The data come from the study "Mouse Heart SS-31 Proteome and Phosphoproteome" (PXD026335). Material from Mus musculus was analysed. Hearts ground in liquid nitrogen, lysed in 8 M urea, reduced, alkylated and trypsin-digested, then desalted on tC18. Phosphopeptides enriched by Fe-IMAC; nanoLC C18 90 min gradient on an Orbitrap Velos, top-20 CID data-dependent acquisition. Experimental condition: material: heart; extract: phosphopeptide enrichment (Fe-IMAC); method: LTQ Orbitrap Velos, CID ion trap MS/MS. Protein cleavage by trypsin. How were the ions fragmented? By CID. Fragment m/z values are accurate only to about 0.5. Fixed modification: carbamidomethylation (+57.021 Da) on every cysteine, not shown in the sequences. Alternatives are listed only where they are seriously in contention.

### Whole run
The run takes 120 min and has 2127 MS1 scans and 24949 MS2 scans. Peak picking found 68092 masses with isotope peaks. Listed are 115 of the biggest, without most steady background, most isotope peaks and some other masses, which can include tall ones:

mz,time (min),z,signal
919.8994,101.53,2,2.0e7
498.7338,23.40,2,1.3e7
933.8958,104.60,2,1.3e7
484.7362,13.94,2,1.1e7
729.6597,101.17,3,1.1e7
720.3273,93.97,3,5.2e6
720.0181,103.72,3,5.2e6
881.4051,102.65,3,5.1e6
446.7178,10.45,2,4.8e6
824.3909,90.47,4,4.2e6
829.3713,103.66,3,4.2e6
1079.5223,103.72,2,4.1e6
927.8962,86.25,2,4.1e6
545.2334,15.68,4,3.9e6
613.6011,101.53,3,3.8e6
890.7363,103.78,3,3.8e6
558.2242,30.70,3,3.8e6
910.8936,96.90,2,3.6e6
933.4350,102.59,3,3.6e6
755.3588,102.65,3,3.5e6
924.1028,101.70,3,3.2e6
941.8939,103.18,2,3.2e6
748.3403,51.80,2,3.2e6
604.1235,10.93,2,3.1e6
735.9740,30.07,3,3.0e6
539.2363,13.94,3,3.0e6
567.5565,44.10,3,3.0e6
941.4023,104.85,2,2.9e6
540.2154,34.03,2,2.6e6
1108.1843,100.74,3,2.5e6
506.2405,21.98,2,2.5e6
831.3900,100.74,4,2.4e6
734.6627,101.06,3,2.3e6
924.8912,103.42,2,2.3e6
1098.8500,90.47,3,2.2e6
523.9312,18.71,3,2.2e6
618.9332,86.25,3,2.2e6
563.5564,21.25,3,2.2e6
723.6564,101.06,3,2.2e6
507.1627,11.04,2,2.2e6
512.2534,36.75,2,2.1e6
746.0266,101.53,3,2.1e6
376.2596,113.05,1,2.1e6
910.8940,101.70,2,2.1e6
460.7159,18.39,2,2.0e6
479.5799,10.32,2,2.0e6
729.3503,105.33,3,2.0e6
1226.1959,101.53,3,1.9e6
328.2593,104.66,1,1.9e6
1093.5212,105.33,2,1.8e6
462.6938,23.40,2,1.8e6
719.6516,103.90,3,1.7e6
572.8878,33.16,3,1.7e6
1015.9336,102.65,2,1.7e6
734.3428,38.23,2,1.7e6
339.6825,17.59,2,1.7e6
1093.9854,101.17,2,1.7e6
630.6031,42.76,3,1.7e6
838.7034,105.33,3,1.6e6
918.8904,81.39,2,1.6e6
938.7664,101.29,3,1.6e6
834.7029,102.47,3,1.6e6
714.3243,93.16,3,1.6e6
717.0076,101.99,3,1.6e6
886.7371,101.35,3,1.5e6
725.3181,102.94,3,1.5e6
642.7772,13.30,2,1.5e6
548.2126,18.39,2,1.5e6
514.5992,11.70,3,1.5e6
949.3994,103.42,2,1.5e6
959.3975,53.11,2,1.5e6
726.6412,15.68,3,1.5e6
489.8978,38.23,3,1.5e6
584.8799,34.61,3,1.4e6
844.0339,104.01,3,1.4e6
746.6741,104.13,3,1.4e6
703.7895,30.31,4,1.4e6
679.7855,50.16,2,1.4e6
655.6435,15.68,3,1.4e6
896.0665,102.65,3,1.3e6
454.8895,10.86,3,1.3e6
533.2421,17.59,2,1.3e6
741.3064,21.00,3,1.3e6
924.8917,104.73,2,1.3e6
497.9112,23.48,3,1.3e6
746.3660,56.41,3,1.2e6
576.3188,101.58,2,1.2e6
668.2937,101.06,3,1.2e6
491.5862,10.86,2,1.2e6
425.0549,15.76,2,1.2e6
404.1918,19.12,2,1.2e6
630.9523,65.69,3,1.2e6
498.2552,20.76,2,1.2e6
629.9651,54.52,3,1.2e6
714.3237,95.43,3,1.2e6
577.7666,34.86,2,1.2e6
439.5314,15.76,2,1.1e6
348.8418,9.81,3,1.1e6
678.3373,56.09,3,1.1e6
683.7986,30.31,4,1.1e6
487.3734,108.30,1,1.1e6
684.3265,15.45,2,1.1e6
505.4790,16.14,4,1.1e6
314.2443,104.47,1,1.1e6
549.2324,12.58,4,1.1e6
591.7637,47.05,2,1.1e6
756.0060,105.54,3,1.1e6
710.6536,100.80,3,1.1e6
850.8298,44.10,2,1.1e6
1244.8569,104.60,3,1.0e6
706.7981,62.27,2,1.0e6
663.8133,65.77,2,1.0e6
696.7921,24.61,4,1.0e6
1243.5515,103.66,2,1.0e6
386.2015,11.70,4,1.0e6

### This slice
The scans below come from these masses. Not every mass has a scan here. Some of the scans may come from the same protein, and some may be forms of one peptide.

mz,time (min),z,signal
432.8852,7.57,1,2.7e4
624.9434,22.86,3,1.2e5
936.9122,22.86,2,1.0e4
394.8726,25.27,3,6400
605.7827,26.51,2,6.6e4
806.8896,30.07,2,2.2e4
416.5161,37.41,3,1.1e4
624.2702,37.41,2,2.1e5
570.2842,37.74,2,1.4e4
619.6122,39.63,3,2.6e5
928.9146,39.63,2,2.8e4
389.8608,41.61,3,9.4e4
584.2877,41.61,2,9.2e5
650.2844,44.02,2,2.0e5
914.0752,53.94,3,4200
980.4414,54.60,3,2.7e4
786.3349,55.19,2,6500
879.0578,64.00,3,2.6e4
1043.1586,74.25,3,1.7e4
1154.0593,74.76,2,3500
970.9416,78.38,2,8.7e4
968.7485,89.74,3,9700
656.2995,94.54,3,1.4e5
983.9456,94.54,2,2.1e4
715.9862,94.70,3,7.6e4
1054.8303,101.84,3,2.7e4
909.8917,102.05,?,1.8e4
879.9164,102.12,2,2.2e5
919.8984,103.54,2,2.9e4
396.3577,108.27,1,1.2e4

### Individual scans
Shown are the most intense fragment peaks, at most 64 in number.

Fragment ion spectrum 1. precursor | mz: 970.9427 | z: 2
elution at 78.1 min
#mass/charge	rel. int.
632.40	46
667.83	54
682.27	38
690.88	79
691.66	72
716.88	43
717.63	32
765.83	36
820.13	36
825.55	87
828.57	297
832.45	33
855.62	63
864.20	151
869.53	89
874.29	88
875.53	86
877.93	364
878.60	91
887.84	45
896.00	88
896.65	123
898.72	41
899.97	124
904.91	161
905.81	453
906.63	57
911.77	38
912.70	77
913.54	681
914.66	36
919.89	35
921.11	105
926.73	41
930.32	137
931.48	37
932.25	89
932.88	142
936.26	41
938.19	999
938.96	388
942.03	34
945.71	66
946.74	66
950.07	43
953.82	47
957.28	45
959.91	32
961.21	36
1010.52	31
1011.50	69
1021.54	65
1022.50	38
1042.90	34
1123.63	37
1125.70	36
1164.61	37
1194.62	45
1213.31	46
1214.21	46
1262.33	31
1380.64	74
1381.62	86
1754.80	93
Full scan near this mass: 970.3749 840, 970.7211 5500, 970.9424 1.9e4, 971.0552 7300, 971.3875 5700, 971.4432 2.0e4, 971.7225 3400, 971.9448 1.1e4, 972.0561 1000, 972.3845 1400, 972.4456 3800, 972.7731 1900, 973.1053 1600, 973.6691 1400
Peak annotations: y_11 1011.50, y_12 1125.70, b_6 632.40, b_9 930.32, b_12 1213.31, b_18 1754.80, y_9-H2O 825.55, y_13-H2O 1194.62, b_9-H3PO4 832.45, b_9-NH3 913.54, b_10-NH3 1010.52, b_9-NH3 13C 914.66, b_9 13C 931.48
Interpretation: AAT(ph)PPNPSNPADSAGNLVAP
Est. probability: 0.50
Alternative assignments: AATPPNPS(ph)NPADSAGNLVAP (confidence 0.40)
Localization is not certain.
From: BAG family molecular chaperone regulator 3 (Bag3, Q9JLV1)

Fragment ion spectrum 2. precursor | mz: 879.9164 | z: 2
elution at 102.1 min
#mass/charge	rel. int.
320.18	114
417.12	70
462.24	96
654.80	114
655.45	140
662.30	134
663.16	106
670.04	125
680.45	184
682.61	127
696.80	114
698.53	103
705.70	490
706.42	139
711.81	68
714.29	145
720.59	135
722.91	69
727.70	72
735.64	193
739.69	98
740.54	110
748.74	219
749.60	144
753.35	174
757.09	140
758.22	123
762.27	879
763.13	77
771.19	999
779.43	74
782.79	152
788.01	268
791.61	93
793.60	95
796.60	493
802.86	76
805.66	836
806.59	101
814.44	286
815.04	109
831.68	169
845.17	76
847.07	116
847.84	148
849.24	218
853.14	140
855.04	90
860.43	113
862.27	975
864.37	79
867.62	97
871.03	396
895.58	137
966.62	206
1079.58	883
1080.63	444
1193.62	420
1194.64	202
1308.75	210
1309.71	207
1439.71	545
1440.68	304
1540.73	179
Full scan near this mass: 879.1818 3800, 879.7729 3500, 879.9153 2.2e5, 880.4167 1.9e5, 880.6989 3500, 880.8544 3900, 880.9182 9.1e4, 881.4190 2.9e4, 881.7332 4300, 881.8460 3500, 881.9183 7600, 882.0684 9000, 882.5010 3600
Peak annotations: y_3 320.18, y_6 680.45, y_8 864.37, y_14++ 788.01, b_8 895.58, b_9 966.62, b_10 1079.58, b_11 1193.62, b_12 1308.75, b_13 1439.71, b_13++ 720.59, b_14 1540.73, b_14++ 771.19, b_15++ 814.44, y_6-H2O 662.30, b_7-H2O 740.54, prec-H2O++ 871.03, b_10 13C 1080.63, b_11 13C 1194.64, b_12 13C 1309.71, b_13 13C 1440.68
Interpretation: AISEELDHALNDMTSI
Est. probability: 0.99
Alternative assignments: none found
From: Tropomyosin alpha-1 chain (Tpm1, P58771)

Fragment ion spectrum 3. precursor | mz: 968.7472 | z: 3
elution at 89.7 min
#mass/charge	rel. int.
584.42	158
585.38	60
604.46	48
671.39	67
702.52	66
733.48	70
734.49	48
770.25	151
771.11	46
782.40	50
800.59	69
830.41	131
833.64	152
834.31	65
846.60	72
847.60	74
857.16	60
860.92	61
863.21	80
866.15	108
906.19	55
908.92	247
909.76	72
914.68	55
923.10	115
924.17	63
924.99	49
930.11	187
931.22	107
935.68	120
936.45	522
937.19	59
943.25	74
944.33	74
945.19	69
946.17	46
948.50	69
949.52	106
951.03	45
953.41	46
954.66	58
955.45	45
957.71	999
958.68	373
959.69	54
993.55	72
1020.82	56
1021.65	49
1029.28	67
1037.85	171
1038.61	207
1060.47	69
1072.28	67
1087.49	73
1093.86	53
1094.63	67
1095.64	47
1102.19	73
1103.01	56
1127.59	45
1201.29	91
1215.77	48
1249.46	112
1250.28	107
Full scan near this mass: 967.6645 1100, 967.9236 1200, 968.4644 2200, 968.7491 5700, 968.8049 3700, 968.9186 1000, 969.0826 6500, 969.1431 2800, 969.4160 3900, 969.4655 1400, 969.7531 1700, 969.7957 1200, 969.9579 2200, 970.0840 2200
Peak annotations: y_5 604.46, y_6 733.48, y_7 846.60, y_8 993.55, y_9 1094.63, y_13++ 782.40, y_14++ 866.15, y_15++ 923.10, b_8 830.41, b_10 1060.47, y_17++ or b_19-H3PO4++ 1037.85, prec-H3PO4+++ 936.45, y_9 13C 1095.64
Interpretation: ATGDEDLQTENS(ph)PDQETFLEESLQK
Est. probability: 0.98
Alternative assignments: none found
From: Isoform 3 of Titin (Ttn, A2ASS6-3)

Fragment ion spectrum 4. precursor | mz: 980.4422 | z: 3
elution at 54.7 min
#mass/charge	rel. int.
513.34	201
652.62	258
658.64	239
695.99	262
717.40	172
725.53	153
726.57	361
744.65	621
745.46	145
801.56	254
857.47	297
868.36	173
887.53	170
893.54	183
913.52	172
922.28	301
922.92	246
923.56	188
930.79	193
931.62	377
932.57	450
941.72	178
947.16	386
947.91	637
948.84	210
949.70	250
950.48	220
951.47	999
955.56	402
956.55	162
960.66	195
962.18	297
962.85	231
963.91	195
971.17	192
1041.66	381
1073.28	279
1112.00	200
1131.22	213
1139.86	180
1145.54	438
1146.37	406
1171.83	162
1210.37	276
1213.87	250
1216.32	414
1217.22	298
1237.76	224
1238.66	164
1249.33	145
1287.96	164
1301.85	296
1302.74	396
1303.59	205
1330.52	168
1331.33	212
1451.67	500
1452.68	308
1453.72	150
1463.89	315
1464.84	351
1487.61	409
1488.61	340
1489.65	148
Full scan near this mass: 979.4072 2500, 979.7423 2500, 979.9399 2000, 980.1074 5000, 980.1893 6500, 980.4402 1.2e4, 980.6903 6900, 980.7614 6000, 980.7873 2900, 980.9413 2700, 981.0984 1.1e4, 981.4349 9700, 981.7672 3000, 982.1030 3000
Peak annotations: y_5 513.34, y_7 725.53, y_14 1487.61, y_14++ 744.65, y_18++ 949.70, y_20++ 1041.66, b_8 857.47, b_14 1451.67, b_14++ 726.57, b_23++ 1213.87, y_9-H3PO4 923.56, b_14-H2O++ 717.40, prec-H3PO4+++ 947.91, b_14 13C 1452.68, y_14 13C 1488.61
Interpretation: TPSKDQEAPSPEALPSPGQES(ph)PDGPSPR selected as M+1
Est. probability: 0.70
Alternative assignments: TPSKDQEAPSPEALPS(ph)PGQESPDGPSPR selected as M+1 (confidence 0.15); anything else (confidence 0.15)
Localization is not certain.
From: Striated muscle-specific serine/threonine-protein kinase (Speg, Q62407)

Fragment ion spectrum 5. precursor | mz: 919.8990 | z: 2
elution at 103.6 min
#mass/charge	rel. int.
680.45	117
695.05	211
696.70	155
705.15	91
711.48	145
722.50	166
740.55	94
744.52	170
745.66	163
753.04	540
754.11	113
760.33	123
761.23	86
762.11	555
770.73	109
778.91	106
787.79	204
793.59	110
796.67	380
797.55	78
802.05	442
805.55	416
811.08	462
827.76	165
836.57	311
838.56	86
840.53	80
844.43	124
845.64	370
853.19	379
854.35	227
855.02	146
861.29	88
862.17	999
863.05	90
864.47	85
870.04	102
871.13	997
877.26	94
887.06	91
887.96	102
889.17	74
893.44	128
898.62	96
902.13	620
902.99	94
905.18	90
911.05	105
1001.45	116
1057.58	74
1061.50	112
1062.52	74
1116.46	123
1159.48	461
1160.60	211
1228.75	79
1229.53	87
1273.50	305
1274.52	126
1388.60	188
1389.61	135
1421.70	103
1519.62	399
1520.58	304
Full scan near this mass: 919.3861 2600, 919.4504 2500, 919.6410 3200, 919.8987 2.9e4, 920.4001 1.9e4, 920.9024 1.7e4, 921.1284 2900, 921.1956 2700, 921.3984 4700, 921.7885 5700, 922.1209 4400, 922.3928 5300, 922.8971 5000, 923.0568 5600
Against scan 2, the neutral mass is about 79.97 Da heavier. Recurring here: that scan's y_6 and y_8. Moved by the same mass, divided by the ion's charge: scan 2's b_10 to 1159.48, b_11 to 1273.50, b_12 to 1388.60, b_13 to 1519.62, b_14++ to 811.08.
Peak annotations: y_6 680.45, y_7 793.59, y_8 864.47, y_9 1001.45, y_10 1116.46, y_11 1229.53, y_13++ 744.52, b_7 838.56, b_10 1159.48, b_11 1273.50, b_12 1388.60, b_13 1519.62, b_14++ 811.08, b_6-H2O 705.15, b_8-H3PO4 877.26, b_10-H3PO4 1061.50, b_13-H3PO4 1421.70, b_13-H3PO4++ 711.48, b_14-H3PO4++ 762.11, b_15-H3PO4++ 805.55, prec-H3PO4++ 871.13, prec-H2O++ 911.05, b_10-H3PO4 13C 1062.52, b_10 13C 1160.60, b_11 13C 1274.52, b_12 13C 1389.61, b_13 13C 1520.58
Interpretation: AIS(ph)EELDHALNDMTSI
Est. probability: 0.99
Alternative assignments: none found
From: Tropomyosin alpha-1 chain (Tpm1, P58771)

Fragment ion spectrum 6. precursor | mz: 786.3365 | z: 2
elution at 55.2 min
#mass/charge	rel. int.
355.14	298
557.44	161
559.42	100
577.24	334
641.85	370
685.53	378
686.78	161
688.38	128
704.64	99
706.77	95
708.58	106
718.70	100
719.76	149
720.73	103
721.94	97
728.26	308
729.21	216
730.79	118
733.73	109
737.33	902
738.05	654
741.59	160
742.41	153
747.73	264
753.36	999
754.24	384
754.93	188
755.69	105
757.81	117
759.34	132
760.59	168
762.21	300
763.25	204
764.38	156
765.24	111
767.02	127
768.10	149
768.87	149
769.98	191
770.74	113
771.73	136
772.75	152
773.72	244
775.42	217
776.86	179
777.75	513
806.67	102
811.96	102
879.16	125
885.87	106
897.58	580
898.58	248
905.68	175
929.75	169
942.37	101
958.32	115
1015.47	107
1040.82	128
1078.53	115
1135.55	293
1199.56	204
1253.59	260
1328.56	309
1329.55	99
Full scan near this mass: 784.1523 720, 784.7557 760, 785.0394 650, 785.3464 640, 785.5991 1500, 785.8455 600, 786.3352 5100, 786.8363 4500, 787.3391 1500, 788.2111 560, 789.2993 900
Peak annotations: y_5 557.44, y_8 897.58, y_9 1078.53, y_10 1135.55, y_11++ 641.85, y_12++ 685.53, b_9 1015.47, b_11 1199.56, b_12 1328.56, b_6-H3PO4 577.24, prec-H3PO4++ 737.33, prec-H2O++ 777.75, y_8 13C 898.58, b_12 13C 1329.55
Interpretation: SDSFGT(ph)PNEAIEPK
Est. probability: 0.99
Alternative assignments: none found
From: Isoform 3 of Titin (Ttn, A2ASS6-3) (or a close relative)

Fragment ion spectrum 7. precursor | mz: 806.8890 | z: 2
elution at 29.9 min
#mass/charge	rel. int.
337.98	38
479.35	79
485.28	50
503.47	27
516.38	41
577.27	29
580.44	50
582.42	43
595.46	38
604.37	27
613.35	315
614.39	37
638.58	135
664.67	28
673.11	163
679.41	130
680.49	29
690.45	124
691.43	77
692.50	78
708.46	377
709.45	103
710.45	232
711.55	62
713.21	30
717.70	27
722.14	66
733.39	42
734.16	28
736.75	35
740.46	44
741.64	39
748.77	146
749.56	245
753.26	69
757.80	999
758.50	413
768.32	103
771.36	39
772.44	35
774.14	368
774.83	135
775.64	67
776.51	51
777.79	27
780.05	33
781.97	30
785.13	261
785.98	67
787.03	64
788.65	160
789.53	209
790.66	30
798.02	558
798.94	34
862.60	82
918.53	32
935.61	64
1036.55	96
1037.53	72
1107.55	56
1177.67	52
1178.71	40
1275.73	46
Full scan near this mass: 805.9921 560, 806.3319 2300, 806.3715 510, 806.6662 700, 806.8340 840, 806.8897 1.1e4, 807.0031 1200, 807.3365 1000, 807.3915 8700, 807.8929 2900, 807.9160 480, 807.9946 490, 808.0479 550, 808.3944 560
Peak annotations: y_6 516.38, y_7 613.35, y_8 710.45, y_10 935.61, y_11 1036.55, y_12 1107.55, y_14 1275.73, y_14++ 638.58, y_16++ 771.36, b_3 337.98, b_6 577.27, y_7-H2O 595.46, y_8-H2O 692.50, y_10-NH3 918.53, y_15-H3PO4++ 673.11, b_6-H3PO4 479.35, b_7-H3PO4 580.44, b_8-H3PO4 708.46, b_12-NH3 1177.67, y_9-H2O or b_8-NH3 789.53, prec-H3PO4++ 757.80, prec-H2O++ 798.02, y_7 13C 614.39, b_8-H3PO4 13C 709.45, y_8 13C 711.55, y_11 13C 1037.53
Interpretation: AVS(ph)PAATQPPPPSGAGK
Est. probability: 0.99
Alternative assignments: none found
From: Striated muscle-specific serine/threonine-protein kinase (Speg, Q62407)

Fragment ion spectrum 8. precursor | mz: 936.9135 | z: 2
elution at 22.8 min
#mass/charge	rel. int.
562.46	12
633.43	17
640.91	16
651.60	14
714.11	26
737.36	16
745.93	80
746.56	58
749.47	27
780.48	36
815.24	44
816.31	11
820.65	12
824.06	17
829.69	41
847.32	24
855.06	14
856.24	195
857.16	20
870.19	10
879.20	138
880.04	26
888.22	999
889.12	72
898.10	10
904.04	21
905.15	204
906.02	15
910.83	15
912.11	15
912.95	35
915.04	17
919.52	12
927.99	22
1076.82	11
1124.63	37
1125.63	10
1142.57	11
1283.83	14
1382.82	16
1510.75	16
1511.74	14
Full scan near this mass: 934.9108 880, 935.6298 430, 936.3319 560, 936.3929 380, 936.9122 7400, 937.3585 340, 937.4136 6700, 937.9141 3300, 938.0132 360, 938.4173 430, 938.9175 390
Peak annotations: y_11 1124.63, y_14++ 745.93, y_15++ 829.69, b_6 749.47, y_15-H3PO4++ 780.48, b_6-H3PO4 651.60, b_11-H3PO4 1142.57, b_16-H3PO4++ 815.24, prec-H3PO4++ 888.22, prec-H2O++ 927.99, y_11 13C 1125.63
Interpretation: SQS(ph)PLRGGM(ox)TEAAQTDK
Est. probability: 0.98
Alternative assignments: none found
From: BAG family molecular chaperone regulator 3 (Bag3, Q9JLV1)

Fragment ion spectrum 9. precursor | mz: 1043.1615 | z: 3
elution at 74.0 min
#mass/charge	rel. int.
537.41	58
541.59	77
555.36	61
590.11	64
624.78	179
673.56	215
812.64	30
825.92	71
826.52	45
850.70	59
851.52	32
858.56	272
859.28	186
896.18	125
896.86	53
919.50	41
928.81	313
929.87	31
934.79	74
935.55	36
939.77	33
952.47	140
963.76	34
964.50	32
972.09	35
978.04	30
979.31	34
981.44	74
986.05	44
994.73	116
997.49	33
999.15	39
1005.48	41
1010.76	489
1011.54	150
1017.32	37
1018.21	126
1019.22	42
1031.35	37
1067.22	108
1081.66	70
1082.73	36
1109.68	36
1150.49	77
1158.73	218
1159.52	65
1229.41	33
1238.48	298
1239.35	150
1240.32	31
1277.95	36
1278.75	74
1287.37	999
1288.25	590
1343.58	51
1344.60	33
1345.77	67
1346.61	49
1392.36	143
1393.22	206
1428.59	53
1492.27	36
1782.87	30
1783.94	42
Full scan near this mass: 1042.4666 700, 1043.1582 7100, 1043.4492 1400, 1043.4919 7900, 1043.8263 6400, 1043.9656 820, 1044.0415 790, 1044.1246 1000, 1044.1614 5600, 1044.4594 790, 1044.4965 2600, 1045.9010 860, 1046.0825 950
Peak annotations: y_10 1081.66, y_12 1345.77, y_16++ 850.70, y_18++ 934.79, y_19++ 1018.21, y_22++ 1158.73, y_24++ 1287.37, y_24+++ 858.56, y_25+++ 896.18, y_26++ 1392.36, y_26+++ 928.81, y_27+++ 952.47, b_6 555.36, b_14 1428.59, b_18 1782.87, y_11-H3PO4 1150.49, y_22-H3PO4++ 1109.68, y_11++ or y_12-H3PO4++ 624.78, y_23++ or y_24-H3PO4++ 1238.48, prec-H3PO4+++ 1010.76, y_10 13C 1082.73
Interpretation: VSSAPIPCPSPS(ph)PAPSAVPS(ph)PPKNVAAEQK
Est. probability: 0.60
Alternative assignments: VSSAPIPCPS(ph)PSPAPSAVPS(ph)PPKNVAAEQK (confidence 0.35)
Localization is not certain.
From: BAG family molecular chaperone regulator 3 (Bag3, Q9JLV1)

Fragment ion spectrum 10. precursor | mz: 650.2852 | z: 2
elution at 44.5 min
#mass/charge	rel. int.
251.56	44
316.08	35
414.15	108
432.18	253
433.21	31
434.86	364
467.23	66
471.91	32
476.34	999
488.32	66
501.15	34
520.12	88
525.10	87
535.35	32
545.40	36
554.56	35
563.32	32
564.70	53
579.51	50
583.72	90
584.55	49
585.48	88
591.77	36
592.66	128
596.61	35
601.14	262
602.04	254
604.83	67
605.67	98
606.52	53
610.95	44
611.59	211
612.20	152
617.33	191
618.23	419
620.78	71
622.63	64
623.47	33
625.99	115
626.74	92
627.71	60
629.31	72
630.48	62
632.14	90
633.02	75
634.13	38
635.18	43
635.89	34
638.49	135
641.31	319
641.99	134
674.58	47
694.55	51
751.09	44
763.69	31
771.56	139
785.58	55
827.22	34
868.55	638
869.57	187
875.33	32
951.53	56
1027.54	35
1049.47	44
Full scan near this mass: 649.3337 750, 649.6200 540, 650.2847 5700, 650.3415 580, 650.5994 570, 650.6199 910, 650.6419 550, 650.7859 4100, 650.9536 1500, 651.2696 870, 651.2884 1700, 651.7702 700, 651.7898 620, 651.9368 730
Peak annotations: y_4 488.32, y_5 617.33, y_7 771.56, y_8 868.55, y_8++ 434.86, y_9 1049.47, b_3 432.18, y_9-H3PO4 951.53, y_9-H3PO4++ 476.34, y_10-H3PO4++ 520.12, b_3-H2O 414.15, b_6-H3PO4 585.48, b_8-H3PO4 785.58, b_10-H3PO4 1027.54, a_4 501.15, prec-H2O++ 641.31, b_3 13C 433.21, y_8 13C 869.57
Interpretation: YST(ph)PPGEALER
Est. probability: 0.99
Alternative assignments: none found
From: Isoform 3 of Titin (Ttn, A2ASS6-3) (or a close relative)

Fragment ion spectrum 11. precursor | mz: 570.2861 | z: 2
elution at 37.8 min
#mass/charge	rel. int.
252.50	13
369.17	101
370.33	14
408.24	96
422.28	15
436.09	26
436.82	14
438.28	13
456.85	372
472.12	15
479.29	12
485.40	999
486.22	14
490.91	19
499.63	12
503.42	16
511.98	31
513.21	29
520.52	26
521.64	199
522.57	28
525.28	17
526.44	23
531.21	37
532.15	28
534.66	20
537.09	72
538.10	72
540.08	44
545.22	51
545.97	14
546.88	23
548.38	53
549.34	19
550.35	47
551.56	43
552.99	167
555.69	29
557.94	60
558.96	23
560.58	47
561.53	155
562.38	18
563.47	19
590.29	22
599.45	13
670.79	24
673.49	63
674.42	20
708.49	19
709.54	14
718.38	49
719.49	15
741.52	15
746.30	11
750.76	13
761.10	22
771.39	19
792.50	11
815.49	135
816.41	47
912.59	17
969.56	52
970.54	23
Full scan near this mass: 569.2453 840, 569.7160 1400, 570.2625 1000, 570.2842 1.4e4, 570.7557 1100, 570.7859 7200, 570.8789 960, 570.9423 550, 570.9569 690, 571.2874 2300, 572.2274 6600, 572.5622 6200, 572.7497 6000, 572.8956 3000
Peak annotations: y_3 369.17, y_4 550.35, y_6 718.38, y_7 815.49, y_7++ 408.24, y_8++ 456.85, y_9 969.56, y_9++ 485.40, b_7 590.29, b_8-H3PO4 673.49, prec-H3PO4++ 521.64, prec-H2O++ 561.53, y_3 13C 370.33, b_8-H3PO4 13C 674.42, y_6 13C 719.49, y_7 13C 816.41
Interpretation: AVGPPPAT(ph)PPR
Est. probability: 0.99
Alternative assignments: none found
From: Striated muscle-specific serine/threonine-protein kinase (Speg, Q62407)

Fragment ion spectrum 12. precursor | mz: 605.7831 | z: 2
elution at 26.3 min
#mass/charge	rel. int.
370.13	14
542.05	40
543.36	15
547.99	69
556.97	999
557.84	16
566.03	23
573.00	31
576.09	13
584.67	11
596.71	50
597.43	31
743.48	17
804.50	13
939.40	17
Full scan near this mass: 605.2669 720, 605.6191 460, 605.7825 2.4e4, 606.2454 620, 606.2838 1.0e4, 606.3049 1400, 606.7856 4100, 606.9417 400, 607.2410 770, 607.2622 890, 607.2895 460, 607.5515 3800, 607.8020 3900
Peak annotations: b_9 939.40, b_4-H3PO4 370.13, prec-H3PO4++ 556.97, prec-H2O++ 596.71
Interpretation: RGSS(ph)AESALPR
Est. probability: 0.50
Alternative assignments: RGS(ph)SAESALPR (confidence 0.35)
Localization is not certain.
From: Striated muscle-specific serine/threonine-protein kinase (Speg, Q62407)

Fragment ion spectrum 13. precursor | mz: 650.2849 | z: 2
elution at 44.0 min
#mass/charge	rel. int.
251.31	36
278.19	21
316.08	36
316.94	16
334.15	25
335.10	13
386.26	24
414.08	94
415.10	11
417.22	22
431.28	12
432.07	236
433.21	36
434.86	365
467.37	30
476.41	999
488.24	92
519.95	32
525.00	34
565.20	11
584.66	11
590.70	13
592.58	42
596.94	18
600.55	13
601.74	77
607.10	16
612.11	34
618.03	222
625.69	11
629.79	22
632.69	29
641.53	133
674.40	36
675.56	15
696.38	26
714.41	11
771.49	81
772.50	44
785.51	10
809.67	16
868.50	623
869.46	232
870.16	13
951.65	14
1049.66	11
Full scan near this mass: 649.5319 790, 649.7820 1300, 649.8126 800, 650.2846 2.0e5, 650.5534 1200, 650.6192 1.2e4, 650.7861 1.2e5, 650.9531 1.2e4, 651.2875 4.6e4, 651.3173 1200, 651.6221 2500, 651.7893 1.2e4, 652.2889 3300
The same precursor as scan 10. Shared peaks include scan 10's b_3, y_4, y_7, y_8 and y_8++.
Peak annotations: y_3 417.22, y_4 488.24, y_6 674.40, y_7 771.49, y_7++ 386.26, y_8 868.50, y_8++ 434.86, b_2 251.31, b_3 432.07, y_9-H3PO4 951.65, y_9-H3PO4++ 476.41, y_10-H3PO4++ 519.95, b_3-H3PO4 334.15, b_3-H2O 414.08, b_4-H3PO4 431.28, b_7-H3PO4 714.41, b_8-H3PO4 785.51, prec-H2O++ 641.53, b_3-H2O 13C 415.10, b_3 13C 433.21, y_6 13C 675.56, y_7 13C 772.50, y_8 13C 869.46
Interpretation: YST(ph)PPGEALER
Est. probability: 0.98
Alternative assignments: none found
From: Isoform 3 of Titin (Ttn, A2ASS6-3) (or a close relative)

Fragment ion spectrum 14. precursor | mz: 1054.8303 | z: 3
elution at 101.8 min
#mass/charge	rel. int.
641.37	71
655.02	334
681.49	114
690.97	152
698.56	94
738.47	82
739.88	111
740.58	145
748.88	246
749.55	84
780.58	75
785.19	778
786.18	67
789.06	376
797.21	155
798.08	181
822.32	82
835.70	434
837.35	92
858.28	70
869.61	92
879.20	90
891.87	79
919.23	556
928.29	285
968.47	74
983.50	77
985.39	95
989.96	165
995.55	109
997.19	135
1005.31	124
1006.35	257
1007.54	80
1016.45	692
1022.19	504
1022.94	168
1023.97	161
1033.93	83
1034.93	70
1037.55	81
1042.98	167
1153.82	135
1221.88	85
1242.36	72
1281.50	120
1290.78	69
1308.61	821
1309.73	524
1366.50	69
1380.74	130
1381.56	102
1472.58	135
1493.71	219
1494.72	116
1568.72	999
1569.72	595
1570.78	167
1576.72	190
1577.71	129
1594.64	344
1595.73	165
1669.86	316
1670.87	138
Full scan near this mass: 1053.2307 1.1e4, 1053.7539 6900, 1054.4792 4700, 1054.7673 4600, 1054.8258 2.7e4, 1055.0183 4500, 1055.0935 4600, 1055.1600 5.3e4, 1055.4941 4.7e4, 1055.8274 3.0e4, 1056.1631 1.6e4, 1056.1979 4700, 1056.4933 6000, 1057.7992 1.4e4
Peak annotations: y_9 995.55, y_12 1308.61, y_12++ 655.02, y_14 1568.72, y_14++ 785.19, y_15 1669.86, y_15++ 835.70, y_16++ 891.87, y_18++ 1005.31, b_11 1281.50, b_11++ 641.37, b_12 1380.74, b_12++ 690.97, b_13 1493.71, b_14 1594.64, b_14++ 798.08, b_16++ 928.29, b_22++ 1242.36, y_12-H2O 1290.78, b_9-H3PO4 968.47, b_13-H3PO4++ 698.56, b_14-H2O 1576.72, b_14-H3PO4++ 748.88, b_14-H2O++ 789.06, b_15-H2O++ 837.35, b_16-H3PO4++ 879.20, prec-H3PO4+++ 1022.19, y_12 13C 1309.73, b_12 13C 1381.56, b_13 13C 1494.72, y_14 13C 1569.72, b_14-H2O 13C 1577.71, b_14 13C 1595.73, y_15 13C 1670.87
Interpretation: GICES(ph)PDKVSQVLTPYPSESLDTFVDAK
Est. probability: 0.85
Alternative assignments: anything else (confidence 0.15)
From: Isoform 3 of Titin (Ttn, A2ASS6-3)

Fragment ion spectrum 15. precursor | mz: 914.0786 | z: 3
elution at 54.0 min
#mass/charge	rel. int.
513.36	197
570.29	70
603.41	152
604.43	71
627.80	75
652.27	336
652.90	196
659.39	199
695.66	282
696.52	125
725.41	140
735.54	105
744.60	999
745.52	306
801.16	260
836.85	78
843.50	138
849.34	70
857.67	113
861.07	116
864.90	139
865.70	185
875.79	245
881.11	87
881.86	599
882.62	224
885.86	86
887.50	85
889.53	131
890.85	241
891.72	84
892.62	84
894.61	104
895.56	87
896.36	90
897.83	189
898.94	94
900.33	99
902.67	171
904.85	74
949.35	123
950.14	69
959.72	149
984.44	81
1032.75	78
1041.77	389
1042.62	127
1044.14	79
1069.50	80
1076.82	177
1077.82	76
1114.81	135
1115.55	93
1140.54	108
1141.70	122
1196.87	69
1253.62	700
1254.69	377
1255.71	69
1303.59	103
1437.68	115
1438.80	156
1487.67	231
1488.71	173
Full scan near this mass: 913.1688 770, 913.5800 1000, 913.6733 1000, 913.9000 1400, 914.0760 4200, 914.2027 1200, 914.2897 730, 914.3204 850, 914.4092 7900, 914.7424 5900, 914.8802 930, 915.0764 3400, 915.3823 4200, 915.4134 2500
Peak annotations: y_5 513.36, y_7 725.41, y_12 1303.59, y_12++ 652.27, y_14 1487.67, y_14++ 744.60, y_15++ 801.16, y_16++ 836.85, y_18++ 949.35, y_20++ 1041.77, y_22++ 1141.70, b_6 659.39, b_8 843.50, b_10 1069.50, b_11 1140.54, b_12 1253.62, b_14 1437.68, b_21++ 1114.81, y_14-H2O++ 735.54, y_20-H2O++ 1032.75, b_5-H2O 570.29, b_19-H3PO4++ 959.72, y_14-H3PO4++ or y_13++ 695.66, prec-H3PO4+++ 881.86, b_12 13C 1254.69, y_14 13C 1488.71
Interpretation: SKDQEAPSPEALPSPGQES(ph)PDGPSPR
Est. probability: 0.99
Alternative assignments: none found
From: Striated muscle-specific serine/threonine-protein kinase (Speg, Q62407)

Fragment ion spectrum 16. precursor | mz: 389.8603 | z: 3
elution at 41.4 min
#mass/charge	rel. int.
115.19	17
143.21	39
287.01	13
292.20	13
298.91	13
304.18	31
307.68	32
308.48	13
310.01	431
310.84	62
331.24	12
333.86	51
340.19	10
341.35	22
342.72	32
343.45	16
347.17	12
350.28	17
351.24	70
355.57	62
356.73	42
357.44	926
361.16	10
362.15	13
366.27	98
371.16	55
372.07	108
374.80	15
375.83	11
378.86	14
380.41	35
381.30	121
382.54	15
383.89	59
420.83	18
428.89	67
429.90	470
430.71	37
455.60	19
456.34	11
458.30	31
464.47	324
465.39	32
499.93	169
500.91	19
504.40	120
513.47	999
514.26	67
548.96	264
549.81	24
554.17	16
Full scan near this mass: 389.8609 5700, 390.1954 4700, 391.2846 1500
Peak annotations: y_3 371.16, y_4 458.30, y_5++ 307.68, y_6++ 381.30, y_7++ 429.90, y_8++ 513.47, y_9++ 548.96, y_9+++ 366.27, b_2 143.21, b_3 310.01, b_6++ 355.57, y_6-H2O++ 372.07, y_8-H3PO4++ 464.47, y_8-H2O++ 504.40, y_9-H3PO4++ 499.93, prec-H3PO4+++ 357.44
Interpretation: AAS(ph)PFRSPVR
Est. probability: 0.99
Alternative assignments: none found
From: BAG family molecular chaperone regulator 3 (Bag3, Q9JLV1)

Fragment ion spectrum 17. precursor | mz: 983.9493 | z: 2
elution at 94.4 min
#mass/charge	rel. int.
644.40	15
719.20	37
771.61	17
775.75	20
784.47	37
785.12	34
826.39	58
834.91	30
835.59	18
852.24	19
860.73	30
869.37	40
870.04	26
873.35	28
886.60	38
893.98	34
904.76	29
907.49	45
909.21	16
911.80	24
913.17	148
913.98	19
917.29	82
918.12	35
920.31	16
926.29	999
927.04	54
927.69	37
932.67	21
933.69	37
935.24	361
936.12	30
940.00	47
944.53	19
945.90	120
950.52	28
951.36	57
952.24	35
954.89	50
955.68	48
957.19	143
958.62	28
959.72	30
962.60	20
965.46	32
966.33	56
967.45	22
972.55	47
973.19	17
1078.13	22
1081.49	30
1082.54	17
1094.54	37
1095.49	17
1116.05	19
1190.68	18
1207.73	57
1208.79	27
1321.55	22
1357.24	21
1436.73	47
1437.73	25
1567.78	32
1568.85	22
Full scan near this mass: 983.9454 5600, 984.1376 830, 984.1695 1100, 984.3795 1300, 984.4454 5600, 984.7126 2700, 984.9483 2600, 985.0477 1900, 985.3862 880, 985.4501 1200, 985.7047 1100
Peak annotations: y_7 873.35, y_9 1081.49, b_8 886.60, b_10 1094.54, b_11 1207.73, b_13 1436.73, prec-H3PO4++ 935.24, y_9 13C 1082.54, b_10 13C 1095.49, b_11 13C 1208.79, b_13 13C 1437.73
Interpretation: KAISEELDHALNDMTS(ph)I
Est. probability: 0.85
Alternative assignments: KAISEELDHALNDMT(ph)SI (confidence 0.15)
Localization is not certain.
From: Tropomyosin alpha-1 chain (Tpm1, P58771)

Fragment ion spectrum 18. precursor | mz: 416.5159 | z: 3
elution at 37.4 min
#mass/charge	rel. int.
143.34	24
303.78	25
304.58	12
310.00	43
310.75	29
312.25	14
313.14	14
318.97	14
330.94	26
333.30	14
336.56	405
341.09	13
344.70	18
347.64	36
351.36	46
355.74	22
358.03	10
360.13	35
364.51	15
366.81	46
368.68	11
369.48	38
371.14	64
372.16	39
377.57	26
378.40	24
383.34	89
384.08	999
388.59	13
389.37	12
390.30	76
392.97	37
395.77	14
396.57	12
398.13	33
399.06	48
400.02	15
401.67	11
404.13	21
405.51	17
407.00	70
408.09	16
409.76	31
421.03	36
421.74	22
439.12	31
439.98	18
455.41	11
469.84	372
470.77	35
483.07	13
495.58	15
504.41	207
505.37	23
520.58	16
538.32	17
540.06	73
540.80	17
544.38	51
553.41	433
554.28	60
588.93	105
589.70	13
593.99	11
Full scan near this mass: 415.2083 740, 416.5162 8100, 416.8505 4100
Compared with scan 16, this peptide measures about 79.97 Da heavier. Recurring here: scan 16's b_3 and y_3. Shifted by that mass, divided by the ion's charge: scan 16's y_7++ to 469.84, y_8++ to 553.41, y_9++ to 588.93.
Peak annotations: y_3 371.14, y_7++ 469.84, y_8++ 553.41, y_9++ 588.93, b_3 310.00, b_4 407.00, y_8-H3PO4++ 504.41, y_8-H3PO4+++ 336.56, b_7-H3PO4++ 390.30, prec-H3PO4+++ 384.08, b_4 13C 408.09
Interpretation: AAS(ph)PFRS(ph)PVR
Est. probability: 0.99
Alternative assignments: none found
From: BAG family molecular chaperone regulator 3 (Bag3, Q9JLV1)

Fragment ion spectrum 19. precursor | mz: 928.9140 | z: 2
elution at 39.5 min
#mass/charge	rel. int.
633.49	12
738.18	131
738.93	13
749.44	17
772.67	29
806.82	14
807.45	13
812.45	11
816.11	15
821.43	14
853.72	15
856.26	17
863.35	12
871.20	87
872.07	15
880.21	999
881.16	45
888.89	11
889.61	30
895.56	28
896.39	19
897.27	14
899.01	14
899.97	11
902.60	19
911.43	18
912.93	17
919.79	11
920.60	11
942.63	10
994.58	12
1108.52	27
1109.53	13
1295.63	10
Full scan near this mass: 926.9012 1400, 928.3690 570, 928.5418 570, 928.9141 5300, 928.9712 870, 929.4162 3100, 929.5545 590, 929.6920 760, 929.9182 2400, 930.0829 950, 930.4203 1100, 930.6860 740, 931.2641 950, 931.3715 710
Peak annotations: y_11 1108.52, y_14++ 738.18, y_15-H3PO4++ 772.67, prec-H3PO4++ 880.21, y_11 13C 1109.53
Interpretation: SQS(ph)PLRGGMTEAAQTDK
Est. probability: 0.95
Alternative assignments: none found
From: BAG family molecular chaperone regulator 3 (Bag3, Q9JLV1)

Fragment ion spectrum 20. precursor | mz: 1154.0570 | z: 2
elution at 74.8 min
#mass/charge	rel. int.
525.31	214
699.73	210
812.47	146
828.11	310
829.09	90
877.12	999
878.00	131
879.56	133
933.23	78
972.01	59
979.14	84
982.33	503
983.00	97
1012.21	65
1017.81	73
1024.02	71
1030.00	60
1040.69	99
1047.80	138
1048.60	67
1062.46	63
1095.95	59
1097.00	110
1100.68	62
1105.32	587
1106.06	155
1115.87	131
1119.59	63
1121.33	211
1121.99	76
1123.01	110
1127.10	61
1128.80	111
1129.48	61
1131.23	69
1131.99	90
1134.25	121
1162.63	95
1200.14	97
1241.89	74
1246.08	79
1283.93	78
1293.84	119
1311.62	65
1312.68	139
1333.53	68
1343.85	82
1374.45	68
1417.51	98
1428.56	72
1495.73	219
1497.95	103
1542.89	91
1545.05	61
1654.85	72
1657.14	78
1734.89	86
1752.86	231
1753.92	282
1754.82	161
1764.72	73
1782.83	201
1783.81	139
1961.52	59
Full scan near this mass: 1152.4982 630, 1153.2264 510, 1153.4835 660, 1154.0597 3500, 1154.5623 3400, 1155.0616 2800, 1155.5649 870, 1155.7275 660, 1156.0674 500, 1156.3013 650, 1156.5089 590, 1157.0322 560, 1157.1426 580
Peak annotations: y_5 525.31, y_9 879.56, y_11 1047.80, y_13 1311.62, y_15 1495.73, y_17 1752.86, y_17++ 877.12, y_19++ 982.33, y_20++ 1017.81, b_8 812.47, b_14 1428.56, b_18 1782.83, y_17-H3PO4 1654.85, y_17-H2O 1734.89, y_17-H3PO4++ 828.11, y_19-H3PO4++ 933.23, y_21-H3PO4++ 1012.21, b_12-H3PO4 1162.63, b_18-H2O 1764.72, y_15-H3PO4++ or y_14++ 699.73, prec-H3PO4++ 1105.32, y_17 13C 1753.92, b_18 13C 1783.81
Interpretation: VSSAPIPCPSPS(ph)PAPSAVPSPPK
Est. probability: 0.75
Alternative assignments: VSSAPIPCPS(ph)PSPAPSAVPSPPK (confidence 0.20)
Localization is not certain.
From: BAG family molecular chaperone regulator 3 (Bag3, Q9JLV1)

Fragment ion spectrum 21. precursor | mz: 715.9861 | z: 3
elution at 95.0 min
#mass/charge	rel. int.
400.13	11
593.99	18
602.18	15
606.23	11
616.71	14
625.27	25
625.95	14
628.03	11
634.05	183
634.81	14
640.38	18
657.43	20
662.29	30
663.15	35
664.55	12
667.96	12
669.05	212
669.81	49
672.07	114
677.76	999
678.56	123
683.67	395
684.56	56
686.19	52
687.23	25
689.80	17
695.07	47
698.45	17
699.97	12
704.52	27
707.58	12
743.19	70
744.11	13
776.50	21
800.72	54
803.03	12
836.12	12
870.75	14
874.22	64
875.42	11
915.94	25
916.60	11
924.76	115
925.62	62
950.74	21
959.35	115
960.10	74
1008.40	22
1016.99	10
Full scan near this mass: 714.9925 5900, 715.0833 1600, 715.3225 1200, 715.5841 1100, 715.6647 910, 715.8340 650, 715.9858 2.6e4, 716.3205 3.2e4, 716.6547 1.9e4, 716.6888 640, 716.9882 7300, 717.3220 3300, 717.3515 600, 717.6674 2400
Peak annotations: y_5 662.29, y_6 776.50, b_12++ 686.19, b_14++ 800.72, b_15++ 874.22, b_16++ 924.76, b_17-H3PO4++ 959.35, prec-H3PO4+++ 683.67
Interpretation: YKAISEELDHALNDM(ox)TS(ph)I
Est. probability: 0.80
Alternative assignments: YKAISEELDHALNDM(ox)T(ph)SI (confidence 0.15)
Localization is not certain.
From: Tropomyosin alpha-1 chain (Tpm1, P58771)

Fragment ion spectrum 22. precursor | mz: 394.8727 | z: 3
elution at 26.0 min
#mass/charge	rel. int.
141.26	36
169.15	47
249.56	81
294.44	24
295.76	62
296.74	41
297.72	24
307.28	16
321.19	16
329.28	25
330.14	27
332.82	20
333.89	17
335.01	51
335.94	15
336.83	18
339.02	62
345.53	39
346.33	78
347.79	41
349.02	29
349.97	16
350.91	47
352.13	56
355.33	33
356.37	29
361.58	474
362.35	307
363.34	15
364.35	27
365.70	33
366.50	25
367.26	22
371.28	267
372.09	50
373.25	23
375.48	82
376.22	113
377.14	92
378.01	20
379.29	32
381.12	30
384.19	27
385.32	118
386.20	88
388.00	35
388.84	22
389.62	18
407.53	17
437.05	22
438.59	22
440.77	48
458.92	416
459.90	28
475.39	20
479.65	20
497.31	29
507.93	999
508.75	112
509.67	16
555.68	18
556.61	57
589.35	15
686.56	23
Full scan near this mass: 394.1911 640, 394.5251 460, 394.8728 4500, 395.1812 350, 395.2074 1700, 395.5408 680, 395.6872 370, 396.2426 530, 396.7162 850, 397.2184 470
Peak annotations: y_4 497.31, y_4++ 249.56, y_7++ 376.22, y_9++ 507.93, y_10+++ 371.28, b_2 169.15, y_9-H3PO4++ or y_8++ 458.92
Interpretation: APPS(ph)PGVPPKR
Est. probability: 0.80
Alternative assignments: anything else (confidence 0.20)
From: Striated muscle-specific serine/threonine-protein kinase (Speg, Q62407), if the peptide is right

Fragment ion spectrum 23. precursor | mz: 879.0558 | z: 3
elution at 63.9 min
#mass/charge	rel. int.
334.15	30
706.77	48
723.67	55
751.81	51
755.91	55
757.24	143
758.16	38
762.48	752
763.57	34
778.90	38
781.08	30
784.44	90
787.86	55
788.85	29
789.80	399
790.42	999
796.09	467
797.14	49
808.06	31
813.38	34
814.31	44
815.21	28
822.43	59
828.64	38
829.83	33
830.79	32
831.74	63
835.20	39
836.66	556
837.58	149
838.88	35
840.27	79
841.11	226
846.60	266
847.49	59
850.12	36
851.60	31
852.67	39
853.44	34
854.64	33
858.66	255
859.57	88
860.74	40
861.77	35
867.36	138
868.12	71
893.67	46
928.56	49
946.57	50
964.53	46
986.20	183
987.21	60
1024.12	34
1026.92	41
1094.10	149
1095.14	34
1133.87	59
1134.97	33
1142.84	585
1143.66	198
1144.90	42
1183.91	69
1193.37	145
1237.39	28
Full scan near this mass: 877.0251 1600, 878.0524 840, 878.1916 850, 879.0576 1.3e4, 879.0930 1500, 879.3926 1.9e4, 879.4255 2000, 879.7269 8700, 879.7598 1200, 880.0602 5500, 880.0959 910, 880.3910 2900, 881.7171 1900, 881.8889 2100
Peak annotations: y_8 858.66, y_14++ 836.66, y_17++ 986.20, y_19++ 1094.10, y_20++ 1142.84, y_20+++ 762.48, y_21++ 1193.37, y_21+++ 796.09, b_9 964.53, b_14++ 838.88, b_3-H2O 334.15, b_14-H3PO4++ 789.80, prec-H3PO4+++ 846.60, y_8 13C 859.57
Interpretation: YSTPSEGEIPERYS(ph)TPSGEALER
Est. probability: 0.55
Alternative assignments: YSTPSEGEIPERY(ph)STPSGEALER (confidence 0.25); YSTPSEGEIPERYST(ph)PSGEALER (confidence 0.05); anything else (confidence 0.15)
Localization is not certain.
From: Isoform 3 of Titin (Ttn, A2ASS6-3)

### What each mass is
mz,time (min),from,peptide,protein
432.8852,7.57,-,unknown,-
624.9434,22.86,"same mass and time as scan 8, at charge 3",SQS(ph)PLRGGM(ox)TEAAQTDK,Bag3
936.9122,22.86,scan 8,SQS(ph)PLRGGM(ox)TEAAQTDK,Bag3
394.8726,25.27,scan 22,APPS(ph)PGVPPKR (uncertain),"Speg, if the peptide is right"
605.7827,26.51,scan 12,RGSS(ph)AESALPR (site uncertain),Speg
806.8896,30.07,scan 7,AVS(ph)PAATQPPPPSGAGK,Speg
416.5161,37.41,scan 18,AAS(ph)PFRS(ph)PVR,Bag3
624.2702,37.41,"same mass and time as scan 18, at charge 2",AAS(ph)PFRS(ph)PVR,Bag3
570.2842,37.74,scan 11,AVGPPPAT(ph)PPR,Speg
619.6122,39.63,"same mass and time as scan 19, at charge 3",SQS(ph)PLRGGMTEAAQTDK,Bag3
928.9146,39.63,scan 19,SQS(ph)PLRGGMTEAAQTDK,Bag3
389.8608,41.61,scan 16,AAS(ph)PFRSPVR,Bag3
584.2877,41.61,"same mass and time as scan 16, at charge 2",AAS(ph)PFRSPVR,Bag3
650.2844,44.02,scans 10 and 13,YST(ph)PPGEALER,Ttn (or a close relative)
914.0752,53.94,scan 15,SKDQEAPSPEALPSPGQES(ph)PDGPSPR,Speg
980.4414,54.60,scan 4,TPSKDQEAPSPEALPSPGQES(ph)PDGPSPR selected as M+1 (site uncertain),Speg
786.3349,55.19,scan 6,SDSFGT(ph)PNEAIEPK,Ttn (or a close relative)
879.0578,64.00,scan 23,YSTPSEGEIPERYS(ph)TPSGEALER (site uncertain),Ttn
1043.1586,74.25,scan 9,VSSAPIPCPSPS(ph)PAPSAVPS(ph)PPKNVAAEQK (site uncertain),Bag3
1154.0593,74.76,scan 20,VSSAPIPCPSPS(ph)PAPSAVPSPPK (site uncertain),Bag3
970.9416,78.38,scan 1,AAT(ph)PPNPSNPADSAGNLVAP (site uncertain),Bag3
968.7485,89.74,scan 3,ATGDEDLQTENS(ph)PDQETFLEESLQK,Ttn
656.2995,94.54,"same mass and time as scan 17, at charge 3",KAISEELDHALNDMTS(ph)I (site uncertain),Tpm1
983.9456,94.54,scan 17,KAISEELDHALNDMTS(ph)I (site uncertain),Tpm1
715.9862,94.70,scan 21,YKAISEELDHALNDM(ox)TS(ph)I (site uncertain),Tpm1
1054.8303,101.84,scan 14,GICES(ph)PDKVSQVLTPYPSESLDTFVDAK,Ttn
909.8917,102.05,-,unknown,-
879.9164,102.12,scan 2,AISEELDHALNDMTSI,Tpm1
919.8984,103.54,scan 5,AIS(ph)EELDHALNDMTSI,Tpm1
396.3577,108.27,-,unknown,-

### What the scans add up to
- Scans 1, 8, 9, 16, 18, 19 and 20: 5 peptides of BAG family molecular chaperone regulator 3 (Bag3, Q9JLV1). These scans cover residues 136-152, 268-277, 371-400 and 558-577 of its 577 residues.
- Scans 2, 5, 17 and 21: 3 peptides of Tropomyosin alpha-1 chain (Tpm1, P58771). These scans cover residues 267-284 of its 284 residues.
- Scans 3, 6, 10, 13, 14 and 23: 5 peptides of Isoform 3 of Titin (Ttn, A2ASS6-3). These scans cover residues 3752-3776, 3823-3850, 4921-4954 and 5068-5081 of its 5508 residues. 2 of the peptides could also come from a close relative.
- Scans 4, 7, 11, 12 and 15: 5 peptides of Striated muscle-specific serine/threonine-protein kinase (Speg, Q62407). These scans cover residues 552-568, 1984-2011, 2017-2027 and 2840-2850 of its 3262 residues. Scan 22 may belong here too.